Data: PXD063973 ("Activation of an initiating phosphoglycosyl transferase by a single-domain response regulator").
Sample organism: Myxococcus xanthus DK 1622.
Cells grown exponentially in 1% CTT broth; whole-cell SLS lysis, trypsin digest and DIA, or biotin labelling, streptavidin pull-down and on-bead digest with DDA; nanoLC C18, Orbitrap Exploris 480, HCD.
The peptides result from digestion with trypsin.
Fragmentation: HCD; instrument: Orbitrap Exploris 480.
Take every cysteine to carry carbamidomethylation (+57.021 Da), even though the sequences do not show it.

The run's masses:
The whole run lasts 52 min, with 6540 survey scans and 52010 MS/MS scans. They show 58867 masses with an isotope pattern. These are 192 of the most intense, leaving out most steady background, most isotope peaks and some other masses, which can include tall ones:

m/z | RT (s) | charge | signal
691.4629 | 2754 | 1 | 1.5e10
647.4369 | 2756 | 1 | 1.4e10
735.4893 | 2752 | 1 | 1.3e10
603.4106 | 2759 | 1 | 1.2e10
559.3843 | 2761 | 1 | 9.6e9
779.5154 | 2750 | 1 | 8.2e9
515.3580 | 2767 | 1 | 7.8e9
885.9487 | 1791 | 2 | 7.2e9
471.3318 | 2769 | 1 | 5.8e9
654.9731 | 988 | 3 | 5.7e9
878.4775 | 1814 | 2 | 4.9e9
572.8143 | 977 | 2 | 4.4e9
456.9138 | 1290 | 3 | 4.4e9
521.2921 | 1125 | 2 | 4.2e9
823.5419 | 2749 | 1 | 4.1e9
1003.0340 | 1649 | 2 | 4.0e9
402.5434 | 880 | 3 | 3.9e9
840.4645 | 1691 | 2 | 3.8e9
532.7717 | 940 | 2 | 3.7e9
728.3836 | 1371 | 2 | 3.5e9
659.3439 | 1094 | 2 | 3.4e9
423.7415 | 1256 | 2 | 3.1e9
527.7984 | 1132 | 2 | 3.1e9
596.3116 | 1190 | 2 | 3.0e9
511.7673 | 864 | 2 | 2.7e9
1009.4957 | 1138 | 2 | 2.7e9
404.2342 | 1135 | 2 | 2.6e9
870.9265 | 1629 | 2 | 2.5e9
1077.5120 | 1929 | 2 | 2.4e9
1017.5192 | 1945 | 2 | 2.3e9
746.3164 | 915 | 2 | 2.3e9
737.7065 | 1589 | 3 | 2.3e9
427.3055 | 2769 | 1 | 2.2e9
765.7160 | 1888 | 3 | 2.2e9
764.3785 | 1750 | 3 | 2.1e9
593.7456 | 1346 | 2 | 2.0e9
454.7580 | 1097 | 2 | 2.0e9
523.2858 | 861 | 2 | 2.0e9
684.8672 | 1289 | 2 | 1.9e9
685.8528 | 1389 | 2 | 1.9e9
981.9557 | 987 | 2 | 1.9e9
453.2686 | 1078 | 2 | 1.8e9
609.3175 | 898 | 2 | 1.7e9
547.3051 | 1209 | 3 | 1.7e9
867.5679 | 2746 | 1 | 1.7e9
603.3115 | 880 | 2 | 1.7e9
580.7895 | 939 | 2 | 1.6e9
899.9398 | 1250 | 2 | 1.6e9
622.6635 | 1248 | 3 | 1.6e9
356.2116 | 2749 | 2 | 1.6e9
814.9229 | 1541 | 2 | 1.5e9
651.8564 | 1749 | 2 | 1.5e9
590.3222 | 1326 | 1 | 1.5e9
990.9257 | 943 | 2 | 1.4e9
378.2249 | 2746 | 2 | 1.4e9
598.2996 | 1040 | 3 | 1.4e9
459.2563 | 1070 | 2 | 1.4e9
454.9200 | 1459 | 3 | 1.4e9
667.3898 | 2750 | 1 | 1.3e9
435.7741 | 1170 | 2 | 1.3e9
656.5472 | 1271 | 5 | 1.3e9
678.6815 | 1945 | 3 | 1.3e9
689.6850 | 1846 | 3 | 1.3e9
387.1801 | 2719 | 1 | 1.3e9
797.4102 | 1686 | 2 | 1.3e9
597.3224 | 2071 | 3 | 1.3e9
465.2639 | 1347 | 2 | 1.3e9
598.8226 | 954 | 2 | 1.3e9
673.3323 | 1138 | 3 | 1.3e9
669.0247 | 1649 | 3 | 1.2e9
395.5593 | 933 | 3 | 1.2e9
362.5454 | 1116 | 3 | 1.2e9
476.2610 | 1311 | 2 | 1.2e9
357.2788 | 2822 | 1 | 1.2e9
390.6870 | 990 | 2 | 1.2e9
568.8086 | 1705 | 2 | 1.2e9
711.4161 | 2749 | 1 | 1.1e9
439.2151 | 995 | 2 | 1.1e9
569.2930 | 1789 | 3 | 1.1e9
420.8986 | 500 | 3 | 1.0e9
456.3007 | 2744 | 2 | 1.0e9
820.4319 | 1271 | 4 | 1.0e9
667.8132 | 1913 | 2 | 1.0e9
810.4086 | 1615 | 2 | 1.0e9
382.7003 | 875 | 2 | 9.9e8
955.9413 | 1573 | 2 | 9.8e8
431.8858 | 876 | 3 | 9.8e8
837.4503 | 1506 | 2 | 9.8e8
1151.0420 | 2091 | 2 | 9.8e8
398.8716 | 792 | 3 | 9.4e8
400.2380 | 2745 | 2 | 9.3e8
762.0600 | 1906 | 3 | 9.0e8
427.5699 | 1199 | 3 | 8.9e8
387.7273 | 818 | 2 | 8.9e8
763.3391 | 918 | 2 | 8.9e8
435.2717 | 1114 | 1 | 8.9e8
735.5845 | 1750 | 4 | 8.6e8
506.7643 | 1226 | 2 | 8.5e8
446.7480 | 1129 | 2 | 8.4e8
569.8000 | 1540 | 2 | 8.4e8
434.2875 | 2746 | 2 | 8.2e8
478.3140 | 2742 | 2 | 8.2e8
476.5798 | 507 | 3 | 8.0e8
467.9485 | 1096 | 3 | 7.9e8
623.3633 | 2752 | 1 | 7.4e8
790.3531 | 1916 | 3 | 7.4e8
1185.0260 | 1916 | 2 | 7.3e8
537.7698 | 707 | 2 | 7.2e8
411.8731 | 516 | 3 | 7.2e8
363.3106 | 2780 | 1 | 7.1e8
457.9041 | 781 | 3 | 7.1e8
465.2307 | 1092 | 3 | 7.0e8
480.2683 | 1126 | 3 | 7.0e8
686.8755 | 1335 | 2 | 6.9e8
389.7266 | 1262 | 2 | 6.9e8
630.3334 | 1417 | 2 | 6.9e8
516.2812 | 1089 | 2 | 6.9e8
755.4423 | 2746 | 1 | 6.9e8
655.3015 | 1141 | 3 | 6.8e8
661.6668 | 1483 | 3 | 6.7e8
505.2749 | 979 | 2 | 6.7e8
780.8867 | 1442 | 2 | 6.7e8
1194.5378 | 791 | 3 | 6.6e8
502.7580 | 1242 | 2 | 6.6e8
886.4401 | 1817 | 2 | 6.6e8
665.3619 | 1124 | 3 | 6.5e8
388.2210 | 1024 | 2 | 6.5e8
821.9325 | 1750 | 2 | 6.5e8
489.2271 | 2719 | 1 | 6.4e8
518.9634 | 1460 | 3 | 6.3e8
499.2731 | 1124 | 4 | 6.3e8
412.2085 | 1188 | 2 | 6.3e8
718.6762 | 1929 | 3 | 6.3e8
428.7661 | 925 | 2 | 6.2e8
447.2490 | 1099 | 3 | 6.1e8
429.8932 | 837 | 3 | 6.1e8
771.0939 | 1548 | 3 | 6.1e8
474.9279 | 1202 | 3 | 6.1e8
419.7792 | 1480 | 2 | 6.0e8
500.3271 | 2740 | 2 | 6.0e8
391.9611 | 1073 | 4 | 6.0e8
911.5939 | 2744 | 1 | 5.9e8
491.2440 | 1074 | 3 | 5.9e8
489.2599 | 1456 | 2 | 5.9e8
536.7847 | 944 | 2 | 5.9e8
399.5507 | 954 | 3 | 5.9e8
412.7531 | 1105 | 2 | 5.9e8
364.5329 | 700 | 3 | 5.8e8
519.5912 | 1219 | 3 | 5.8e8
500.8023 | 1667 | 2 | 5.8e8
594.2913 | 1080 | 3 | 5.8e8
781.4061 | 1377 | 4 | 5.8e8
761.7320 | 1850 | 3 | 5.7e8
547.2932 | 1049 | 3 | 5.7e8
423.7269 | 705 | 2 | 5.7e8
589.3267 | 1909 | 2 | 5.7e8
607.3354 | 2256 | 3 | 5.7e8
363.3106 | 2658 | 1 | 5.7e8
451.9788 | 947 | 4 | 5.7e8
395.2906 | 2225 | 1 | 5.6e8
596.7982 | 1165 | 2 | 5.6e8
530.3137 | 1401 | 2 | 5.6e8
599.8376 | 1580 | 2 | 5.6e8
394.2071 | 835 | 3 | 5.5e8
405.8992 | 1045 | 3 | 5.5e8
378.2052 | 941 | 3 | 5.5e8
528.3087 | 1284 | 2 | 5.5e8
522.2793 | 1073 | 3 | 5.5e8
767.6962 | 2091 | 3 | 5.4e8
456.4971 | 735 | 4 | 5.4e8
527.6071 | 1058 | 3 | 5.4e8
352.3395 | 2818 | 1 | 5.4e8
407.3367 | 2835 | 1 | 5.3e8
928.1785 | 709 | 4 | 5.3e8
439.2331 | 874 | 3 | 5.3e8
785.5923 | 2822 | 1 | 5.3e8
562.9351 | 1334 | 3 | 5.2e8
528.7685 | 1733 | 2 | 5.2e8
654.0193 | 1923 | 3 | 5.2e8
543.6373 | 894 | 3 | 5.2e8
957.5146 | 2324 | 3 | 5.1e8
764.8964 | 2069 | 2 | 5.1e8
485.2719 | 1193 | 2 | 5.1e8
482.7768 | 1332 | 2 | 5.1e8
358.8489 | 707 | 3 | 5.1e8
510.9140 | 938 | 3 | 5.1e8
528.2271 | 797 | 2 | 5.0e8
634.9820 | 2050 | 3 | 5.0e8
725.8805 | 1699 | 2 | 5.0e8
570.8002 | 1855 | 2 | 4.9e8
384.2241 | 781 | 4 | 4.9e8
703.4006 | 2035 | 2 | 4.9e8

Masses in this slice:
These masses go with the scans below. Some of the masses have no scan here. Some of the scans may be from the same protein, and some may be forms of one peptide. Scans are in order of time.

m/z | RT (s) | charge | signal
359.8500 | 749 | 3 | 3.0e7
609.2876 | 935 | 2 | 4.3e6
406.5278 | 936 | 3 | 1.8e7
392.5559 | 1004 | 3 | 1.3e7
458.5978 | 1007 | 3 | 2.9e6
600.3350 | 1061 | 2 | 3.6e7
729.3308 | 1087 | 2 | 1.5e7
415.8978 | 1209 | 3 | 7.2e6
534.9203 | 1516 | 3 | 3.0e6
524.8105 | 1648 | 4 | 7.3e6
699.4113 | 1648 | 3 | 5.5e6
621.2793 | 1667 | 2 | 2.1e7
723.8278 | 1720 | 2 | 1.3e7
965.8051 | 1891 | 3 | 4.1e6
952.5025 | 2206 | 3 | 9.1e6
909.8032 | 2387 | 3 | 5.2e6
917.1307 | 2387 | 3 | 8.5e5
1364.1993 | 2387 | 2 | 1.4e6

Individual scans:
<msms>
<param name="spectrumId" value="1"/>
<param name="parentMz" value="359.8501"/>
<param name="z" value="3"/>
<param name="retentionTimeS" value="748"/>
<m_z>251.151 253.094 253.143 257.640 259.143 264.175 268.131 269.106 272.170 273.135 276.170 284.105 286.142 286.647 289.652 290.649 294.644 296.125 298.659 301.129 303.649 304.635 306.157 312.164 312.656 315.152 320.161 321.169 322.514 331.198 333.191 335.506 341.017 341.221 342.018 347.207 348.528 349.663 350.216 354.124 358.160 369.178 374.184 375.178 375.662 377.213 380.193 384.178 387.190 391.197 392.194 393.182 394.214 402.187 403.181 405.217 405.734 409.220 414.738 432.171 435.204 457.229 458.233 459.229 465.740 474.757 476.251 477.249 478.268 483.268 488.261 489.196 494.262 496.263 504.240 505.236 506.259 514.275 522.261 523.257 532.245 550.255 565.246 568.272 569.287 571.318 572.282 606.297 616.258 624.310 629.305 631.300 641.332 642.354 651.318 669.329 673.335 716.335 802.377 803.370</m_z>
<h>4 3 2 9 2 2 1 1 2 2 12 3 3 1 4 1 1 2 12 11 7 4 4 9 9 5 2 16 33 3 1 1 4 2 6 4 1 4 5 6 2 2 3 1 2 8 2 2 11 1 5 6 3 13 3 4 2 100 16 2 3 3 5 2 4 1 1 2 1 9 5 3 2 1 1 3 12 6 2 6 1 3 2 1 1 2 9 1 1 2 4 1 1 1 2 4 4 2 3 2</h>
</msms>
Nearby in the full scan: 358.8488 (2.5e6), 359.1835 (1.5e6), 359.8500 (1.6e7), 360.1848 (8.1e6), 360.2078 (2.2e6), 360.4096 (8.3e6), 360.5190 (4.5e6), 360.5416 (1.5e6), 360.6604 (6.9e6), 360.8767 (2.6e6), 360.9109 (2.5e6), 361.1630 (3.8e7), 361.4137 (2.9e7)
Fragment ions: 409.22: y3 +YAR | 572.28: y4 +Y | 286.65: y4^2+ | 673.34: y5 +T | 802.38: y6 +E | 268.13: y6^3+ | 465.74: y7^2+ +K | 276.17: b2 +FK | 405.22: b3 +E | 506.26: b4 +T | 669.33: b5 +Y | 392.19: y3-NH3 | 393.18: y6-NH3^2+ | 457.23: y7-NH3^2+ | 259.14: b2-NH3 | 651.32: b5-H2O | 377.21: a3 | 478.27: a4 | 641.33: a5 | 522.26: int KETY
Best hit: FKETYYAR
Reliability: 99%
Close rivals: nothing close
Probable second peptide in the scan: YHMGFSSDHTTR, charge 4, m/z 360.41; its peaks: 301.13: b2 | 432.17: b3 | 489.20: b4 | 514.28: y4 | 629.31: y5 | 716.34: y6 | 803.37: y7

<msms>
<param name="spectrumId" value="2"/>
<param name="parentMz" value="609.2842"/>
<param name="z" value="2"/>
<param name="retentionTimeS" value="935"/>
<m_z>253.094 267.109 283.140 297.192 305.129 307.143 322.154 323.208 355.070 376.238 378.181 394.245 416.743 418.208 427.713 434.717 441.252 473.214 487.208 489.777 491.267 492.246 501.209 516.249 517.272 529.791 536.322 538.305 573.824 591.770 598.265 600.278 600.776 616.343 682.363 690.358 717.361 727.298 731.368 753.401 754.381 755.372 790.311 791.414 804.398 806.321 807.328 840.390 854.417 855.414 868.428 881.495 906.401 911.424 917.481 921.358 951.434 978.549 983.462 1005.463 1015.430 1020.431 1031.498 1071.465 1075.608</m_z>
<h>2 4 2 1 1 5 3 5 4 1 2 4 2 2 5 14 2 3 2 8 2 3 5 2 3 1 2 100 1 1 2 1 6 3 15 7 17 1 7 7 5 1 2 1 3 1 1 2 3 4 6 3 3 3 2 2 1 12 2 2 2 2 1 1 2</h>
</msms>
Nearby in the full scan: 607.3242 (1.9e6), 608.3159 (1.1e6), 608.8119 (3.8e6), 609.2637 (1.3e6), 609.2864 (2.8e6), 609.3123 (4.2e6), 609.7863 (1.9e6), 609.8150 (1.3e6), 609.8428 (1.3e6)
Fragment ions: 418.21: y4 | 517.27: y5 +V | 616.34: y6 +V | 731.37: y7 +D | 868.43: y8 +H | 434.72: y8^2+ | 1031.50: y9 +Y | 516.25: y9^2+ | 487.21: b3 +WYH | 322.15: a2 | 600.28: precursor-H2O^2+ | 600.78: precursor-NH3^2+
Best hit: WYHDVVGEGR
Reliability: 90%
Close rivals: nothing close

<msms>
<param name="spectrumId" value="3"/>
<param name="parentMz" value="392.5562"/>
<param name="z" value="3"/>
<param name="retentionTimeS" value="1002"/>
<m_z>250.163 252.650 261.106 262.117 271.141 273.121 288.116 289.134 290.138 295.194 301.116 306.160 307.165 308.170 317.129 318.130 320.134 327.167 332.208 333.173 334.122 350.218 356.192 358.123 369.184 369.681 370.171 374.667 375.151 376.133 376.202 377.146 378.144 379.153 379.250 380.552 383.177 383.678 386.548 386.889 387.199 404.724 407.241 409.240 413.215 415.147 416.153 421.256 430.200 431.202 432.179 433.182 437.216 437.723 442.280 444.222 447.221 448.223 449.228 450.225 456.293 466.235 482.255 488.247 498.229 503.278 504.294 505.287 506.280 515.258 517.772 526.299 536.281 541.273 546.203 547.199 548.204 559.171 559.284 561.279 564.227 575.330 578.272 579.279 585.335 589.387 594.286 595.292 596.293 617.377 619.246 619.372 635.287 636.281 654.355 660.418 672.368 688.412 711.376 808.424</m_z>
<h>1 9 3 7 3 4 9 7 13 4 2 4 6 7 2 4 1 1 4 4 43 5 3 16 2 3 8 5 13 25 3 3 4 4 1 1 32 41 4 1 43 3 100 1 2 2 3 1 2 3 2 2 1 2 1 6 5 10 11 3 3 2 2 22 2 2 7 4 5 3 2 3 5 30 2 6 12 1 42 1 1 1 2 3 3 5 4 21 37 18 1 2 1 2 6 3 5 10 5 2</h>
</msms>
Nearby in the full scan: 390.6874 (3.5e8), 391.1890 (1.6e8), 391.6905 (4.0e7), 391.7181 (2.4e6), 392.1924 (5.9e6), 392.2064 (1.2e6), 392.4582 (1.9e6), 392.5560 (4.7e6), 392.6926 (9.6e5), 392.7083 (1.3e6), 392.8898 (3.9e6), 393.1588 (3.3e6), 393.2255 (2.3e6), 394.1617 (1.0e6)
Fragment ions: 387.20: y3 +PDR | 488.25: y4 +T | 559.28: y5 +A | 672.37: y6 +I | 350.22: b3 +HVI | 407.24: b4 +G | 504.29: b5 +P | 252.65: b5^2+ | 617.38: b6 +I | 688.41: b7 +A | 273.12: y2-NH3 | 370.17: y3-NH3 | 541.27: y5-H2O | 271.14: y5-H2O^2+ | 654.36: y6-H2O | 808.42: y8-H2O | 404.72: y8-H2O^2+ | 332.21: b3-H2O | 660.42: a7 | 386.55: precursor-H2O^3+
Best hit: HVIGPIATPDR
Reliability: 99%
Close rivals: nothing close

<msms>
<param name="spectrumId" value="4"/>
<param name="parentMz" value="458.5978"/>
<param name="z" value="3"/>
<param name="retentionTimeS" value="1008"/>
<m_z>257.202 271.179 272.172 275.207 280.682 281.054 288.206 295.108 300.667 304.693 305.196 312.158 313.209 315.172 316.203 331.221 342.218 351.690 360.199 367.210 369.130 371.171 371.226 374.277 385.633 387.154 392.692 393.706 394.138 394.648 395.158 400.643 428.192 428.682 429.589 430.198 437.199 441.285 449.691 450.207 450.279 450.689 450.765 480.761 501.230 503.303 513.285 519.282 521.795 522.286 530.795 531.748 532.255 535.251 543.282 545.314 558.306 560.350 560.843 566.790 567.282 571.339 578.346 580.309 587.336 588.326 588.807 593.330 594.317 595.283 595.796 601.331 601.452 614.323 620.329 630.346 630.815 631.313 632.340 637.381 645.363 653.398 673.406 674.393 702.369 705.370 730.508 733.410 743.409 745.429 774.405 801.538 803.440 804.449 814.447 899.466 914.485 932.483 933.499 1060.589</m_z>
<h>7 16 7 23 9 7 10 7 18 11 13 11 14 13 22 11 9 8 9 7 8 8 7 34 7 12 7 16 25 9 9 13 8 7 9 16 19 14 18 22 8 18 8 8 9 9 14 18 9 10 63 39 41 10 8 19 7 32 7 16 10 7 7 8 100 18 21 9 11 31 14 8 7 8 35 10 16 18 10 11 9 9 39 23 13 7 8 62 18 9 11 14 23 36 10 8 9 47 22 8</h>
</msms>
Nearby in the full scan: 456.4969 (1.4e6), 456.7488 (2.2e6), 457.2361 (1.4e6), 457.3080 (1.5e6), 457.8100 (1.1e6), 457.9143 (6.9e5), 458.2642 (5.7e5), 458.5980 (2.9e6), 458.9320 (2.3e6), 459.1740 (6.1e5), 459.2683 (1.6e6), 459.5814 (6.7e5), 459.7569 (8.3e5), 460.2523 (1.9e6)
Fragment ions: 275.21: y2 +KK | 374.28: y3 +V | 560.35: y4 +W | 280.68: y4^2+ | 316.20: y5^2+ +A | 803.44: y7 +GD | 932.48: y8 +E | 1060.59: y9 +K | 530.80: y9^2+ | 587.34: y10^2+ +I | 429.59: y11^3+ +L | 571.34: b5 | 272.17: y4-NH3^2+ | 393.71: y7-NH3^2+ | 914.49: y8-H2O | 521.80: y9-H2O^2+ | 522.29: y9-NH3^2+
Best hit: SLIKEGDAWVKK
Reliability: 99%
Close rivals: nothing close

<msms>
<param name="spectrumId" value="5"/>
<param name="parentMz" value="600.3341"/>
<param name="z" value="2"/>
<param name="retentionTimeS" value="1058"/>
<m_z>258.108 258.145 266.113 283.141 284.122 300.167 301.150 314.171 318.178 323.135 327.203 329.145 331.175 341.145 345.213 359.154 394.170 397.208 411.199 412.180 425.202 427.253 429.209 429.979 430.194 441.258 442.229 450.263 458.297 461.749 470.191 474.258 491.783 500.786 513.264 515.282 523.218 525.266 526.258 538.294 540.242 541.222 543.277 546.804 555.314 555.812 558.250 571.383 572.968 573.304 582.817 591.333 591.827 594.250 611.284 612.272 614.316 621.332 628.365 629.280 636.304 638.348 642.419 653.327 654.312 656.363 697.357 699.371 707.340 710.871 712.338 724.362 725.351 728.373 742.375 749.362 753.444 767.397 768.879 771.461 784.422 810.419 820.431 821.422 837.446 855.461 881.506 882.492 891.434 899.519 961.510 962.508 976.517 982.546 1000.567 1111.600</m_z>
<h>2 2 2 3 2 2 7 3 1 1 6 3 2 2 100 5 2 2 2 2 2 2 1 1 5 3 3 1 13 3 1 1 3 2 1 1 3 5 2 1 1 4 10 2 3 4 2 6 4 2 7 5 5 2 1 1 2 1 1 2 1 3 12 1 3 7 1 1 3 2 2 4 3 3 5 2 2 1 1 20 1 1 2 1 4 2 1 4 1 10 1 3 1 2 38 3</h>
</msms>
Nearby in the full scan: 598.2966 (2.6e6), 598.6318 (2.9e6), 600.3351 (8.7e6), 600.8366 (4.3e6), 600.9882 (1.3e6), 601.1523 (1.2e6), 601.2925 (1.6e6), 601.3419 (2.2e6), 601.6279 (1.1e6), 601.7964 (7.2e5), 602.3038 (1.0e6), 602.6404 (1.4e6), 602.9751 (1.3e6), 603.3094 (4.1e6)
Fragment ions: 345.21: y3 +PTK | 458.30: y4 +I | 571.38: y5 +L | 642.42: y6 +A | 771.46: y7 +E | 899.52: y8 +Q | 450.26: y8^2+ | 1000.57: y9 +T | 500.79: y9^2+ | 301.15: b3 +AQT | 429.21: b4 +Q | 558.25: b5 +E | 742.38: b7 +AL | 855.46: b8 +I | 327.20: y3-H2O | 753.44: y7-H2O | 881.51: y8-H2O | 882.49: y8-NH3 | 441.26: y8-H2O^2+ | 491.78: y9-H2O^2+ | 1111.60: y10-NH3 | 555.81: y10-H2O^2+ | 283.14: b3-H2O | 284.12: b3-NH3 | 411.20: b4-H2O | 412.18: b4-NH3 | 540.24: b5-H2O | 541.22: b5-NH3 | 611.28: b6-H2O | 724.36: b7-H2O | 725.35: b7-NH3 | 837.45: b8-H2O | 591.33: precursor-H2O^2+ | 591.83: precursor-NH3^2+ | 258.11: int QE | 314.17: int EAL | 329.15: int QEA | 341.15: int TQE-H2O | 359.15: int TQE | 427.25: int EALI | 430.19: int TQEA | 442.23: int QEAL
Best hit: AQTQEALIPTK
Reliability: 99%
Close rivals: nothing close

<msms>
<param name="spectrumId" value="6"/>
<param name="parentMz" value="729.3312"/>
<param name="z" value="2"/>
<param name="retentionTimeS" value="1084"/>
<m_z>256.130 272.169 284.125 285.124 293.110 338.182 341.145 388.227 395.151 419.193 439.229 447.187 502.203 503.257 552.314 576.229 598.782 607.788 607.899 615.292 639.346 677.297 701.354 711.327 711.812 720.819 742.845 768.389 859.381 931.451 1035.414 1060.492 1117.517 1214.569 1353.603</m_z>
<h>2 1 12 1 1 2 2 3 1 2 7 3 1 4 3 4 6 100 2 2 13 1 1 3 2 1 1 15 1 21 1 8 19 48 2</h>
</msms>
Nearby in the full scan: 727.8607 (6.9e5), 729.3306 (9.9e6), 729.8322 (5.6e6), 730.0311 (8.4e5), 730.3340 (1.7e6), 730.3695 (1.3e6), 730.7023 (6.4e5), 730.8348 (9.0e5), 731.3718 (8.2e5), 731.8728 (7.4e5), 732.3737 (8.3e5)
Fragment ions: 338.18: y2 +YR | 439.23: y3 +T | 552.31: y4 +I | 639.35: y5 +S | 768.39: y6 +E | 931.45: y7 +Y | 1060.49: y8 +E | 1117.52: y9 +G | 1214.57: y10 +P | 607.79: y10^2+ | 341.15: b3 +NEP | 598.78: y10-H2O^2+ | 720.82: precursor-NH3^2+ | 284.13: int EPG | 447.19: int PGEY | 576.23: int PGEYE
Best hit: NEPGEYESITYR
Reliability: 99%
Close rivals: nothing close

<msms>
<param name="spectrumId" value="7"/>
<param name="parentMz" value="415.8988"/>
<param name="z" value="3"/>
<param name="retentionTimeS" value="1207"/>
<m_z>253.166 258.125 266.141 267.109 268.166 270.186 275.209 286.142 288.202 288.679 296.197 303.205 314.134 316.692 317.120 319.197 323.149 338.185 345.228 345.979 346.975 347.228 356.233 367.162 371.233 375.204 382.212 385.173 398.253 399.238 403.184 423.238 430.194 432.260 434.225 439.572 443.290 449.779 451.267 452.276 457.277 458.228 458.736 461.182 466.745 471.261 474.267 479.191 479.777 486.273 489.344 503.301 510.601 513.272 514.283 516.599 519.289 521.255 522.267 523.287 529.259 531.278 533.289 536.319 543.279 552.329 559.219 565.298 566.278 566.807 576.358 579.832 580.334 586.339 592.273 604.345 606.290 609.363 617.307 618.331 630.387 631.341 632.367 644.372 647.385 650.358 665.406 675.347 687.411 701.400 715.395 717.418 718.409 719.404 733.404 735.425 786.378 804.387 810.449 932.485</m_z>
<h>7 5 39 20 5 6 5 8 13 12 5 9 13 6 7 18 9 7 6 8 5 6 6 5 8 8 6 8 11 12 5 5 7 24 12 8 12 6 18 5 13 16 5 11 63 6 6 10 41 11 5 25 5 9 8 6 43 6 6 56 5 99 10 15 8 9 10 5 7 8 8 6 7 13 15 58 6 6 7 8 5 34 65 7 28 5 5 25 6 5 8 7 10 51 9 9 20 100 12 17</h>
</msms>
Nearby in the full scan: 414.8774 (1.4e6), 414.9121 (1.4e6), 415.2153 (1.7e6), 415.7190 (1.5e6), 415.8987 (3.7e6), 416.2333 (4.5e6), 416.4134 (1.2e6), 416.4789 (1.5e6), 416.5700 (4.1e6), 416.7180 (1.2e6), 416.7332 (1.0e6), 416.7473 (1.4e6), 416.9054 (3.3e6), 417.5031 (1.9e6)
Relative to scan 4, this peptide measures about 128.10 Da lighter. Moved by the same mass, divided by the ion's charge: that scan's y4 to 432.26 (y3 here), y7 to 675.35 (y6 here), y8 to 804.39 (y7 here), y9 to 932.49 (y8 here), y9^2+ to 466.75 (y8^2+ here).
Fragment ions: 432.26: y3 +WVK | 503.30: y4 +A | 618.33: y5 +D | 675.35: y6 +G | 804.39: y7 +E | 932.49: y8 +K | 466.75: y8^2+ | 523.29: y9^2+ +I | 579.83: y10^2+ +L | 486.27: y4-NH3 | 786.38: y7-H2O | 458.23: y8-NH3^2+ | 514.28: y9-H2O^2+ | 296.20: b3-H2O | 430.19: int KEGD | 580.33: y10^2+ M+1
Best hit: SLIKEGDAWVK
Reliability: 99%
Close rivals: nothing close

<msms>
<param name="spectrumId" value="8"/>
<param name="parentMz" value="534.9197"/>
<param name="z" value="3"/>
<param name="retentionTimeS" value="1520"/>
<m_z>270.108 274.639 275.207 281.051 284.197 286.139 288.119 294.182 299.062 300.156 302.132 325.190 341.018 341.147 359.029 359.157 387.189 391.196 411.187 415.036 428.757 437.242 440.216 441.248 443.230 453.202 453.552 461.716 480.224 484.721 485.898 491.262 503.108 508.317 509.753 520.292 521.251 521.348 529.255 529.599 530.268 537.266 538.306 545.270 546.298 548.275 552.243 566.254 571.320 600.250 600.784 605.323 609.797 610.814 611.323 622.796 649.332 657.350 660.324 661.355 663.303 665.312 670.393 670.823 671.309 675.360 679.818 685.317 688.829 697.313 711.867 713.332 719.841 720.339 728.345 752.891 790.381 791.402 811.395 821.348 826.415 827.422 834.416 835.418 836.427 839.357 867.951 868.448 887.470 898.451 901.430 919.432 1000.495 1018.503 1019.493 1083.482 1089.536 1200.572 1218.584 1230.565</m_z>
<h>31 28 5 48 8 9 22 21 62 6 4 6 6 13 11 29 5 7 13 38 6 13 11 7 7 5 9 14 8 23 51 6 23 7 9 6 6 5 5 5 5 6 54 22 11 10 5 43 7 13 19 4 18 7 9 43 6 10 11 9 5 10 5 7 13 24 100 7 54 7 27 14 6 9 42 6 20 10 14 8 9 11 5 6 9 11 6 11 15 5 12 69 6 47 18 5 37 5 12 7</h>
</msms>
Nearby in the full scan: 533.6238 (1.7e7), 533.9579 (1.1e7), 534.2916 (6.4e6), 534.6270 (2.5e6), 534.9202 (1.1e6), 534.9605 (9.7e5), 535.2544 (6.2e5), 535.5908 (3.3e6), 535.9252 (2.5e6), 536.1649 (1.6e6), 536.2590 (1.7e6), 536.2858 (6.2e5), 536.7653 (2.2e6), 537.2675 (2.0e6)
Fragment ions: 548.28: y4 | 274.64: y4^2+ | 663.30: y5 +D | 411.19: y7^2+ +TG | 484.72: y8^2+ +F | 566.25: y9^2+ +Y | 622.80: y10^2+ +L | 679.82: y11^2+ +N | 728.35: y12^2+ +P | 485.90: y12^3+ | 671.31: y11-NH3^2+ | 325.19: int PNL | 391.20: int NLY
Best hit: FPNLYFTGDGCRR
Reliability: 99%
Close rivals: nothing close

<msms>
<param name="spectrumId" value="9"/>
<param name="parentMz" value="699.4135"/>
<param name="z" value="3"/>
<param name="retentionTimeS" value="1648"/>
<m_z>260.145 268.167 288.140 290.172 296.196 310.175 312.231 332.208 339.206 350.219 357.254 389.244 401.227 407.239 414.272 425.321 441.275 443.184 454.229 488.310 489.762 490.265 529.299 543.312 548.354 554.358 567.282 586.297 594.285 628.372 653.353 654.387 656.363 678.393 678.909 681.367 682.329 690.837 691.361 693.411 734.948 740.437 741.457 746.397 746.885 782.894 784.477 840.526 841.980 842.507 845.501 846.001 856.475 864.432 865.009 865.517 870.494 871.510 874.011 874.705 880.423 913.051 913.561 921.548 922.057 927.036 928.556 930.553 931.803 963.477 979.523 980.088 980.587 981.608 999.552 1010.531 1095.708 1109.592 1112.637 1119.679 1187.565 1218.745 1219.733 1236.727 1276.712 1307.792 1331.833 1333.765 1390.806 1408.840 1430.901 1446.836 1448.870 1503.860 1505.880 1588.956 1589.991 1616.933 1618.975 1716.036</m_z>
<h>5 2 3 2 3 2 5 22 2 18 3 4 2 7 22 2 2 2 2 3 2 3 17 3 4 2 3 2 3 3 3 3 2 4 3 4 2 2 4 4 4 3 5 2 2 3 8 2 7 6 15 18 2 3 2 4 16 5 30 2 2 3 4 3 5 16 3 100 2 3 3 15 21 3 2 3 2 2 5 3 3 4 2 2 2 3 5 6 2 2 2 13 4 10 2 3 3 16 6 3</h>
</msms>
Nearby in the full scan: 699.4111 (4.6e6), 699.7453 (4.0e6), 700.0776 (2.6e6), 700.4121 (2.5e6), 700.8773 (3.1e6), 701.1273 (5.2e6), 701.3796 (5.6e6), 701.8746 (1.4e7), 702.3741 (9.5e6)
Against scan 3, the neutral mass is about 920.57 Da heavier. Recurring here: that scan's b3 and b4. Shifted by that mass: that scan's y3 to 1307.79 (y12 here), y4 to 1408.84 (y13 here).
Fragment ions: 357.25: y3 +LPK | 414.27: y4 +G | 529.30: y5 +N(deam) | 628.37: y6 +V | 741.46: y7 +L | 840.53: y8 +V | 1095.71: y10 +RV | 548.35: y10^2+ | 1307.79: y12 +PD | 654.39: y12^2+ | 1408.84: y13 +T | 740.44: y14^2+ +A | 845.50: y16^2+ +PI | 874.01: y17^2+ +G | 930.55: y18^2+ +I | 980.09: y19^2+ +V | 350.22: b3 +HVI | 407.24: b4 +G | 678.39: b13^2+ | 734.95: b14^2+ +L | 784.48: b15^2+ +V | 841.98: b16^2+ +N(deam) | 870.49: b17^2+ +G | 927.04: b18^2+ +L | 1390.81: y13-H2O | 865.01: y17-H2O^2+ | 921.55: y18-H2O^2+ | 332.21: b3-H2O | 693.41: precursor-H2O^3+ | 268.17: int IGP | 312.23: int VVL | 339.21: int GPIA | 846.00: y16^2+ M+1 | 865.52: y17-H2O^2+ M+1 | 922.06: y18-H2O^2+ M+1 | 980.59: y19^2+ M+1
Best hit: HVIGPIATPDRVVLVN(deam)GLPK
Reliability: 99%
Close rivals: nothing close

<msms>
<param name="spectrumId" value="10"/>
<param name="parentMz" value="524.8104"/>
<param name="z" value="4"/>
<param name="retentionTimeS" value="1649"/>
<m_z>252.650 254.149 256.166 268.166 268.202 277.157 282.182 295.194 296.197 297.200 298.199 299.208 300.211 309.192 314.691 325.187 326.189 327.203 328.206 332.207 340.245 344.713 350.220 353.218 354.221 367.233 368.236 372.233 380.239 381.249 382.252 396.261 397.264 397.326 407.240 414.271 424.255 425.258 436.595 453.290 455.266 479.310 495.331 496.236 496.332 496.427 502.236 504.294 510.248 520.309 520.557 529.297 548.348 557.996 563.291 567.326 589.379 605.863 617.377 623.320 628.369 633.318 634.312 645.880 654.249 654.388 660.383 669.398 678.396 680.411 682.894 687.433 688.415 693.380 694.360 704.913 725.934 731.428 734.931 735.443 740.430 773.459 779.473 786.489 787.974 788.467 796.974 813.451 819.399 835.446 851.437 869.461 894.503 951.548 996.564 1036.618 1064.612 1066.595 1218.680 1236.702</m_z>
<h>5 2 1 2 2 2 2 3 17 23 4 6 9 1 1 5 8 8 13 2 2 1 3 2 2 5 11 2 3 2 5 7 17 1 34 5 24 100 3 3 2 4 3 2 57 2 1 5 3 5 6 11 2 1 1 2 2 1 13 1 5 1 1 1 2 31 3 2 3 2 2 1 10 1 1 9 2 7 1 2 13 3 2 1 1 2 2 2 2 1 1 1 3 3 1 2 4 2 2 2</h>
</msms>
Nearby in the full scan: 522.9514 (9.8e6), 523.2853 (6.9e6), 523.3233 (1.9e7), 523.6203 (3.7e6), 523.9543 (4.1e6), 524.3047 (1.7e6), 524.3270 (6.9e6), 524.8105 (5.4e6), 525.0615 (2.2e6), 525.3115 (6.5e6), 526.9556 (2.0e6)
Same neutral mass as scan 9, in a different charge state and at about the same time. Recurring here: that scan's b13^2+, b14^2+, y4, y5, y6, y10^2+, y12^2+ and y14^2+.
Fragment ions: 414.27: y4 | 529.30: y5 +N(deam) | 628.37: y6 +V | 314.69: y6^2+ | 548.35: y10^2+ | 605.86: y11^2+ +D | 654.39: y12^2+ +P | 436.60: y12^3+ | 704.91: y13^2+ +T | 740.43: y14^2+ +A | 796.97: y15^2+ +I | 350.22: b3 +HVI | 407.24: b4 +G | 504.29: b5 +P | 252.65: b5^2+ | 617.38: b6 +I | 309.19: b6^2+ | 688.42: b7 +A | 344.71: b7^2+ | 678.40: b13^2+ | 734.93: b14^2+ +L | 396.26: y4-H2O | 645.88: y12-NH3^2+ | 731.43: y14-H2O^2+ | 787.97: y15-H2O^2+ | 788.47: y15-NH3^2+ | 332.21: b3-H2O | 725.93: b14-H2O^2+ | 589.38: a6 | 520.31: precursor-H2O^4+ | 520.56: precursor-NH3^4+ | 268.17: int IGP | 282.18: int PIA | 367.23: int VIGP | 381.25: int IGPI | 567.33: int PDRVV | 680.41: int PDRVVL
Best hit: HVIGPIATPDRVVLVN(deam)GLPK
Reliability: 99%
Close rivals: nothing close

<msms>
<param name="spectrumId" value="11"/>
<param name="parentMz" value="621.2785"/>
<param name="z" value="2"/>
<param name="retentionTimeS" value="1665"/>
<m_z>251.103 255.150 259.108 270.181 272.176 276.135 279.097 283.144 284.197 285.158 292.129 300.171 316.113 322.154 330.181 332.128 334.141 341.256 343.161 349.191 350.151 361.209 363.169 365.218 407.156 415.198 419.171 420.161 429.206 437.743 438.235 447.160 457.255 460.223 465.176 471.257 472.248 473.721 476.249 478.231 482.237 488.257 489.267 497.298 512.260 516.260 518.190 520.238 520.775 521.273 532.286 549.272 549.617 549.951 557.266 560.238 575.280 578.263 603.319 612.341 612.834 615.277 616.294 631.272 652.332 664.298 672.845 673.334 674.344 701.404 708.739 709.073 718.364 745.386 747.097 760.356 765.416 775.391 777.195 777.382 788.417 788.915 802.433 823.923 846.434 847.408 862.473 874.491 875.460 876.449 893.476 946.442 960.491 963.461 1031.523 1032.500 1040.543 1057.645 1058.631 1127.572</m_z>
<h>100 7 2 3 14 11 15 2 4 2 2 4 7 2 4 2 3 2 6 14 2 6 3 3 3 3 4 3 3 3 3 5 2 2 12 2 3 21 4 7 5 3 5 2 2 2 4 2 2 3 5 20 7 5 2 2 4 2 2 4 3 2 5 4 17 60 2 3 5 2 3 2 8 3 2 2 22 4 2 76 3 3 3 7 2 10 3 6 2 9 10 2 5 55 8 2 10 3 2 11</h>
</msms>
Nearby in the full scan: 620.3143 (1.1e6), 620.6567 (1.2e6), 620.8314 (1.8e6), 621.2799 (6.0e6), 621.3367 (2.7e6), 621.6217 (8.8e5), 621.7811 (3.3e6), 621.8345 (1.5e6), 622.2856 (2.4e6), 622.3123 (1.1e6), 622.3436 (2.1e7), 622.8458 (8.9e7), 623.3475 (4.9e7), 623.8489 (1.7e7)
Fragment ions: 349.19: y3 +MAK | 478.23: y4 +E | 549.27: y5 +A | 664.30: y6 +D | 777.38: y7 +L | 963.46: y8 +W | 482.24: y8^2+ | 279.10: b2 +DY | 465.18: b3 +W | 578.26: b4 +L | 460.22: y4-H2O | 760.36: y7-NH3 | 946.44: y8-NH3 | 473.72: y8-NH3^2+ | 251.10: a2 | 272.18: int WL-CO | 300.17: int WL | 316.11: int DAE | 322.15: int YW-CO | 332.13: int AEM | 350.15: int YW | 415.20: int WLD
Best hit: DYWLDAEMAK
Reliability: 99%
Close rivals: nothing close

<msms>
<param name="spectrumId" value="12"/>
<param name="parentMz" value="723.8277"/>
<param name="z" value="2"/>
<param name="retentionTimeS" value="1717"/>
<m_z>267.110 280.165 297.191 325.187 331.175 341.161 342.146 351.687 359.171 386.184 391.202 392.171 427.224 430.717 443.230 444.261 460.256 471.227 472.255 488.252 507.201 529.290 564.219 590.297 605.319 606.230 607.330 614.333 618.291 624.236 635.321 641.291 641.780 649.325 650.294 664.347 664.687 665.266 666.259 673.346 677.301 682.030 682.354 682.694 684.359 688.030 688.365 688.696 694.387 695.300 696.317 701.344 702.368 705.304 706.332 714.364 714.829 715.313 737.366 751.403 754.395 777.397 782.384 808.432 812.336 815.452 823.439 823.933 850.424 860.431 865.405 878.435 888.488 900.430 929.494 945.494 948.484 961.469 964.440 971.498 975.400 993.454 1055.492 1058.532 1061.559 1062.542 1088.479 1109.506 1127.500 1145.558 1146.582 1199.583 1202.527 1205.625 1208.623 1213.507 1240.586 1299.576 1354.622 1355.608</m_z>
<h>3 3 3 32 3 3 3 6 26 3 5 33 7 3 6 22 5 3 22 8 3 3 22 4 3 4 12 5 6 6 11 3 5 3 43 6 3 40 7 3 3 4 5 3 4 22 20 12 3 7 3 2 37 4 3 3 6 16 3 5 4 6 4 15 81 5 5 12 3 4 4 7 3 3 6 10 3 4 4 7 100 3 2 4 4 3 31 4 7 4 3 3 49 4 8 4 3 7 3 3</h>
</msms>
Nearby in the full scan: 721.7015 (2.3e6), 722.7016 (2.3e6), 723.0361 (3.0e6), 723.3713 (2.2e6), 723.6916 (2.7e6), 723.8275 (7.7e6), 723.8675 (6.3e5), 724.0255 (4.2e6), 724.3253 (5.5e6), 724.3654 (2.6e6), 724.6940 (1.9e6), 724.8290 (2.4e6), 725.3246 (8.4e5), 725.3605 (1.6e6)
Relative to scan 8, this peptide measures about 156.10 Da lighter. Shifted by that mass, divided by the ion's charge: that scan's y4 to 392.17 (y3 here), y5 to 507.20 (y4 here), y12^2+ to 650.29 (y11^2+ here).
Fragment ions: 392.17: y3 +GCR | 507.20: y4 +D | 564.22: y5 +G | 665.27: y6 +T | 812.34: y7 +F | 975.40: y8 +Y | 1088.48: y9 +L | 1202.53: y10 +N | 1299.58: y11 +P | 650.29: y11^2+ | 359.17: b3 +FPN | 472.26: b4 +L | 635.32: b5 +Y | 782.38: b6 +F | 1055.49: b9 +TGD | 641.29: y11-H2O^2+ | 641.78: y11-NH3^2+ | 341.16: b3-H2O | 342.15: b3-NH3 | 618.29: b5-NH3 | 331.18: a3 | 444.26: a4 | 754.40: a6 | 714.83: precursor-H2O^2+ | 715.31: precursor-NH3^2+ | 325.19: int PNL | 488.25: int PNLY
Best hit: FPNLYFTGDGCR
Reliability: 99%
Close rivals: nothing close
Probable second peptide in the scan: VEDFTKDEYLNIPSLEEK, charge 3, m/z 723.69; its peaks: 702.37: y6 | 815.45: y7 | 929.49: y8 | 1354.62: b11

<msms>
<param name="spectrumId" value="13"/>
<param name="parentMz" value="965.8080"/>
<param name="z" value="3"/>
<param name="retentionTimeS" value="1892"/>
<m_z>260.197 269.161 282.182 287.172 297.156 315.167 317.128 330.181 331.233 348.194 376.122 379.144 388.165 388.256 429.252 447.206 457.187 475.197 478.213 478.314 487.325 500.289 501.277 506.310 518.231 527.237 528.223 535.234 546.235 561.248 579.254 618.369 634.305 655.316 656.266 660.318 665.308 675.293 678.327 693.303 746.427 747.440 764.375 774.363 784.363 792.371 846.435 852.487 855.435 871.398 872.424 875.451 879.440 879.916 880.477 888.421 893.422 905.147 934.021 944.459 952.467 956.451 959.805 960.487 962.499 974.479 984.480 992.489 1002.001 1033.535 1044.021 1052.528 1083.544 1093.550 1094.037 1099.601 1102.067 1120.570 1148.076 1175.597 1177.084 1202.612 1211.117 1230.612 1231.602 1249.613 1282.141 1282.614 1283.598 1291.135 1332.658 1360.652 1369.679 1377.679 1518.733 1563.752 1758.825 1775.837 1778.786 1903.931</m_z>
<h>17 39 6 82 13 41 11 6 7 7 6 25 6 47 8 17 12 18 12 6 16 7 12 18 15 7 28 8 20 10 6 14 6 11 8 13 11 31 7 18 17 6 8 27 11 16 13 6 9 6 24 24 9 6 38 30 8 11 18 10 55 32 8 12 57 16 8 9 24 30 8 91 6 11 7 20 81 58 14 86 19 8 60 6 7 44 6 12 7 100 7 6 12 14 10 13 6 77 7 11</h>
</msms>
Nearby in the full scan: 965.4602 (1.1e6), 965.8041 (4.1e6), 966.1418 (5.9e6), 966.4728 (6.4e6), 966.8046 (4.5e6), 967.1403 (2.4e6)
Fragment ions: 260.20: y2 +LK | 331.23: y3 +A | 388.26: y4 +G | 487.33: y5 +V | 618.37: y6 +M | 746.43: y7 +Q | 962.50: y9 +SE | 1033.54: y10 +A | 1249.61: y12 +ES | 1377.68: y13 +Q | 1563.75: y14 +W | 1903.93: y17 +KPD | 952.47: y17^2+ | 1002.00: y18^2+ +V | 1052.53: y19^2+ +T | 1102.07: y20^2+ +V | 1175.60: y21^2+ +F | 1211.12: y22^2+ +A | 1291.14: y23^2+ +C | 315.17: b4 | 475.20: b5 +C | 546.24: b6 +A | 693.30: b7 +F | 792.37: b8 +V | 893.42: b9 +T | 992.49: b10 +V | 1120.57: b11 +K | 1332.66: b13 +PD | 1518.73: b14 +W | 1775.84: b16 +QE | 888.42: b16^2+ | 1231.60: y12-H2O | 1360.65: y13-NH3 | 1044.02: y19-NH3^2+ | 1093.55: y20-NH3^2+ | 1202.61: y22-NH3^2+ | 1282.14: y23-H2O^2+ | 1282.61: y23-NH3^2+ | 297.16: b4-H2O | 457.19: b5-H2O | 528.22: b6-H2O | 675.29: b7-H2O | 774.36: b8-H2O | 974.48: b10-H2O | 1758.83: b16-NH3 | 879.92: b16-NH3^2+ | 287.17: a4 | 447.21: a5 | 665.31: a7 | 764.38: a8 | 959.81: precursor-H2O^3+ | 317.13: int GVC | 330.18: int FVT-H2O | 348.19: int FVT | 379.14: int CAF | 388.17: int GVCA | 478.21: int VCAF | 656.27: int PDWQE
Best hit: GTGVCAFVTVKPDWQESASEQMVGALK
Reliability: 99%
Close rivals: nothing close

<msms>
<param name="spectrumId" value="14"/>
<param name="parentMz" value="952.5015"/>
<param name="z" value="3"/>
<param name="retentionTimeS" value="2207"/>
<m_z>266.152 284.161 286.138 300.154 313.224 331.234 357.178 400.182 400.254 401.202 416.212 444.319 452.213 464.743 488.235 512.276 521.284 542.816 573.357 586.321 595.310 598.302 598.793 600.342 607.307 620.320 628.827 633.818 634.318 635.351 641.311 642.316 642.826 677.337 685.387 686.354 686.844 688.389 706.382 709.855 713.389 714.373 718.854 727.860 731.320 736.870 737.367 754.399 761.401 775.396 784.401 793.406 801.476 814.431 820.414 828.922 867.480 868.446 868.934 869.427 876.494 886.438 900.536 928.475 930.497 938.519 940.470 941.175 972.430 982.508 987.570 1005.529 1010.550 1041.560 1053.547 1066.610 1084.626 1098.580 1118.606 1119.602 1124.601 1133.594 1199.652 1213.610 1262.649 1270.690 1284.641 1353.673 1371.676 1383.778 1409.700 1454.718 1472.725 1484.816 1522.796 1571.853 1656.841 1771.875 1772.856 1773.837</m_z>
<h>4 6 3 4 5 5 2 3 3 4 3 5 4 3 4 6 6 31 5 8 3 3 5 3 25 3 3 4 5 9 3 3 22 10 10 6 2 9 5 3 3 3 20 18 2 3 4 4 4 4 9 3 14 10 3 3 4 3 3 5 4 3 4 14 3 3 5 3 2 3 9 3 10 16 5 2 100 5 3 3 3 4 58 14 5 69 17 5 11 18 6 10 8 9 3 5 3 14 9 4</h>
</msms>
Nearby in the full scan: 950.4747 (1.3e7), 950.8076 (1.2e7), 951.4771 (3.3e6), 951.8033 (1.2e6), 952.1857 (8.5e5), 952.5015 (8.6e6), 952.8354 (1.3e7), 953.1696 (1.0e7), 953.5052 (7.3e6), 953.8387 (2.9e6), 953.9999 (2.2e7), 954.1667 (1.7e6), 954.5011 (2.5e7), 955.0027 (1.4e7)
Fragment ions: 331.23: y3 +LAK | 444.32: y4 +L | 573.36: y5 +E | 688.39: y6 +D | 801.48: y7 +L | 900.54: y8 +V | 987.57: y9 +S | 1084.63: y10 +P | 542.82: y10^2+ | 1199.65: y11 +D | 1270.69: y12 +A | 1383.78: y13 +L | 1484.82: y14 +T | 1571.85: y15 +S | 313.22: b3 +KIA | 400.25: b4 +S | 586.32: b6 +GE | 685.39: b7 +V | 814.43: b8 +E | 928.48: b9 +N | 464.74: b9^2+ | 1041.56: b10 +L | 521.28: b10^2+ | 1098.58: b11 +G | 1213.61: b12 +D | 607.31: b12^2+ | 1284.64: b13 +A | 642.83: b13^2+ | 1371.68: b14 +S | 1472.73: b15 +T | 736.87: b15^2+ | 793.41: b16^2+ +L | 1656.84: b17 +A | 828.92: b17^2+ | 1771.88: b18 +D | 886.44: b18^2+ | 1066.61: y10-H2O | 512.28: b10-H2O^2+ | 598.30: b12-H2O^2+ | 598.79: b12-NH3^2+ | 633.82: b13-H2O^2+ | 634.32: b13-NH3^2+ | 1353.67: b14-H2O | 677.34: b14-H2O^2+ | 1454.72: b15-H2O | 727.86: b15-H2O^2+ | 784.40: b16-H2O^2+ | 820.41: b17-NH3^2+ | 266.15: int PSV-H2O | 284.16: int PSV | 286.14: int GEV | 300.15: int LAD | 357.18: int ENL | 400.18: int NLGD | 401.20: int TLAD | 641.31: int PSVLDE | 737.37: b15^2+ M+1
Best hit: KIASGEVENLGDASTLADPSVLDELLAK
Reliability: 99%
Close rivals: nothing close

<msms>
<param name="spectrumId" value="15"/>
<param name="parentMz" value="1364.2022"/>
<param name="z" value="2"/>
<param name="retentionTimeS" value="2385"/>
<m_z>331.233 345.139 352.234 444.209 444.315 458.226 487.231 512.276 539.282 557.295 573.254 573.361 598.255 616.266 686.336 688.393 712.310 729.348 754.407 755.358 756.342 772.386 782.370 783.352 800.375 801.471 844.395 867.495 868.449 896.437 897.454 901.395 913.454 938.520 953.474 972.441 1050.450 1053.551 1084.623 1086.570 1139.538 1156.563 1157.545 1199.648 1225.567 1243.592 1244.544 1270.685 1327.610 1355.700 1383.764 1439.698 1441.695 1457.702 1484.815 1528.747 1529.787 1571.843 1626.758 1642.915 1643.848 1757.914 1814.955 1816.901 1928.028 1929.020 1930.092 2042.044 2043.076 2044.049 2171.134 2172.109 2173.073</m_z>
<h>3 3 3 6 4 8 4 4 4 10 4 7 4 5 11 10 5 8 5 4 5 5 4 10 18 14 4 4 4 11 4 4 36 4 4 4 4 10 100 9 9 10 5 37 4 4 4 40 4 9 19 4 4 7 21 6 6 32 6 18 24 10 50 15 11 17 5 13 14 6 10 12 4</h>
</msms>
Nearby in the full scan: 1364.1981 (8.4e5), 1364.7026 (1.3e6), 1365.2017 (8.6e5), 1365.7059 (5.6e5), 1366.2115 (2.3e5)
Compared with scan 14, this peptide measures about 128.09 Da lighter. Shared peaks include scan 14's y6, y7, y10, y11, y12, y13, y14 and y15. Moved by the same mass: scan 14's b6 to 458.23 (b5 here), b7 to 557.30 (b6 here), b8 to 686.34 (b7 here), b9 to 800.38 (b8 here), b10 to 913.45 (b9 here).
Fragment ions: 331.23: y3 +LAK | 444.32: y4 +L | 573.36: y5 +E | 688.39: y6 +D | 801.47: y7 +L | 1084.62: y10 +PSV | 1199.65: y11 +D | 1270.69: y12 +A | 1383.76: y13 +L | 1484.82: y14 +T | 1571.84: y15 +S | 1642.92: y16 +A | 1757.91: y17 +D | 1814.96: y18 +G | 1928.03: y19 +L | 2042.04: y20 +N | 2171.13: y21 +E | 458.23: b5 | 557.30: b6 +V | 686.34: b7 +E | 800.38: b8 +N | 913.45: b9 +L | 1156.56: b12 +GDA | 1243.59: b13 +S | 1457.70: b15 +TL | 1528.75: b16 +A | 539.28: b6-H2O | 782.37: b8-H2O | 783.35: b8-NH3 | 896.44: b9-NH3 | 953.47: b10-NH3 | 1139.54: b12-NH3 | 1225.57: b13-H2O | 1327.61: b14-NH3 | 1439.70: b15-H2O | 1626.76: b17-NH3 | 772.39: a8 | 1355.70: precursor-NH3^2+ | 345.14: int ASGE | 1929.02: y19 M+1
Best hit: IASGEVENLGDASTLADPSVLDELLAK
Reliability: 99%
Close rivals: nothing close

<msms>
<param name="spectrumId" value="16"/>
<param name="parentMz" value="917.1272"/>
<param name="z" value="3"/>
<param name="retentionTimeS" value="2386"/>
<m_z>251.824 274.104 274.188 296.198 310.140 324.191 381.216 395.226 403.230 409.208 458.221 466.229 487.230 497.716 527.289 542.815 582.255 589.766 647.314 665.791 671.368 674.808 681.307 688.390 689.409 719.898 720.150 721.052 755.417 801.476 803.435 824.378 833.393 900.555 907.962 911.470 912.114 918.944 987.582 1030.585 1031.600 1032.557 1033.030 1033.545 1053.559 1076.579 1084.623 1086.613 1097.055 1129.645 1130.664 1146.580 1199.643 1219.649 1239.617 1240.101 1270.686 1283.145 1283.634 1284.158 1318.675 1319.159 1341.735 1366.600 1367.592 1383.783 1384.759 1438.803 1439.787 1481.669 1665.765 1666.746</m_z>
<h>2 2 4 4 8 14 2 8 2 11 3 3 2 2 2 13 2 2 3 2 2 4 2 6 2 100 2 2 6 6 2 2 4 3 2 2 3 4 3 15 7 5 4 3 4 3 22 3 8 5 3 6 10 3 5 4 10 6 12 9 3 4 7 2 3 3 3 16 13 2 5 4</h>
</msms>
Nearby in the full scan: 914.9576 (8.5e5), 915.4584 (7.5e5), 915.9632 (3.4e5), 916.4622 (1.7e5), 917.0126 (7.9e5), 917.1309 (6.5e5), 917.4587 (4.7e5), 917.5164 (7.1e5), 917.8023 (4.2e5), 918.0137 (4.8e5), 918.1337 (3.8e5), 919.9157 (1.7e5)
Relative to scan 15, the neutral mass is about 21.97 Da heavier. Recurring here: that scan's b5, y6, y7, y10, y11, y12 and y13.
Fragment ions: 688.39: y6 | 801.48: y7 +L | 900.56: y8 +V | 987.58: y9 +S | 1084.62: y10 +P | 542.82: y10^2+ | 1199.64: y11 +D | 1270.69: y12 +A | 1383.78: y13 +L | 907.96: y18^2+ | 1097.06: y21^2+ +E(na)NL | 1146.58: y22^2+ +V | 1239.62: y24^2+ +GE | 1283.15: y25^2+ +S | 1318.68: y26^2+ +A | 458.22: b5 | 1366.60: b14 | 1665.77: b17 +LAD | 671.37: y6-NH3 | 911.47: precursor-NH3^3+ | 274.10: int SGE | 1367.59: b14 M+1
Best hit: IASGEVENLGDASTLADPSVLDELLAK plus a sodium ion in place of a proton (+21.982 Da), site not determined
Reliability: 90%
Close rivals: nothing close

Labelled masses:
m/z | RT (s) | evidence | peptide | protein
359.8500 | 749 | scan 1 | FKETYYAR | acsA
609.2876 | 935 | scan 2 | WYHDVVGEGR | acsA
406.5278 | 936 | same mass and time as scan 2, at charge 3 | WYHDVVGEGR | acsA
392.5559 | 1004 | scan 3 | HVIGPIATPDR | acsA
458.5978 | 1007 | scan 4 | SLIKEGDAWVKK | acsA
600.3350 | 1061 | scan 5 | AQTQEALIPTK | acsA
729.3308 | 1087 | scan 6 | NEPGEYESITYR | acsA
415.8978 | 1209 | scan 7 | SLIKEGDAWVK | acsA
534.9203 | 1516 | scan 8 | FPNLYFTGDGCRR | acsA
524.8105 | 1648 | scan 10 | HVIGPIATPDRVVLVN(deam)GLPK | acsA
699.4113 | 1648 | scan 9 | HVIGPIATPDRVVLVN(deam)GLPK | acsA
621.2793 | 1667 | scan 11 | DYWLDAEMAK | acsA
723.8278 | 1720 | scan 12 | FPNLYFTGDGCR | acsA
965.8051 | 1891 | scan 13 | GTGVCAFVTVKPDWQESASEQMVGALK | acsA
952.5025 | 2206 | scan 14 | KIASGEVENLGDASTLADPSVLDELLAK | acsA
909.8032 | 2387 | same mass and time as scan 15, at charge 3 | IASGEVENLGDASTLADPSVLDELLAK | acsA
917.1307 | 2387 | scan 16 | IASGEVENLGDASTLADPSVLDELLAK, carrying a sodium ion in place of a proton (+21.982 Da) at an undetermined site | acsA
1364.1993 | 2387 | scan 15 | IASGEVENLGDASTLADPSVLDELLAK | acsA

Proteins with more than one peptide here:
- Scans 1, 2, 3, 4, 5, 6, 7, 8, 9, 10, 11, 12, 13, 14, 15 and 16: 14 peptides of Acetyl-coenzyme A synthetase (acsA, Q1D030). These scans cover residues 2-12, 101-112, 233-242, 362-373, 396-405, 484-504, 556-582, 587-606 and 619-646 of its 654 residues.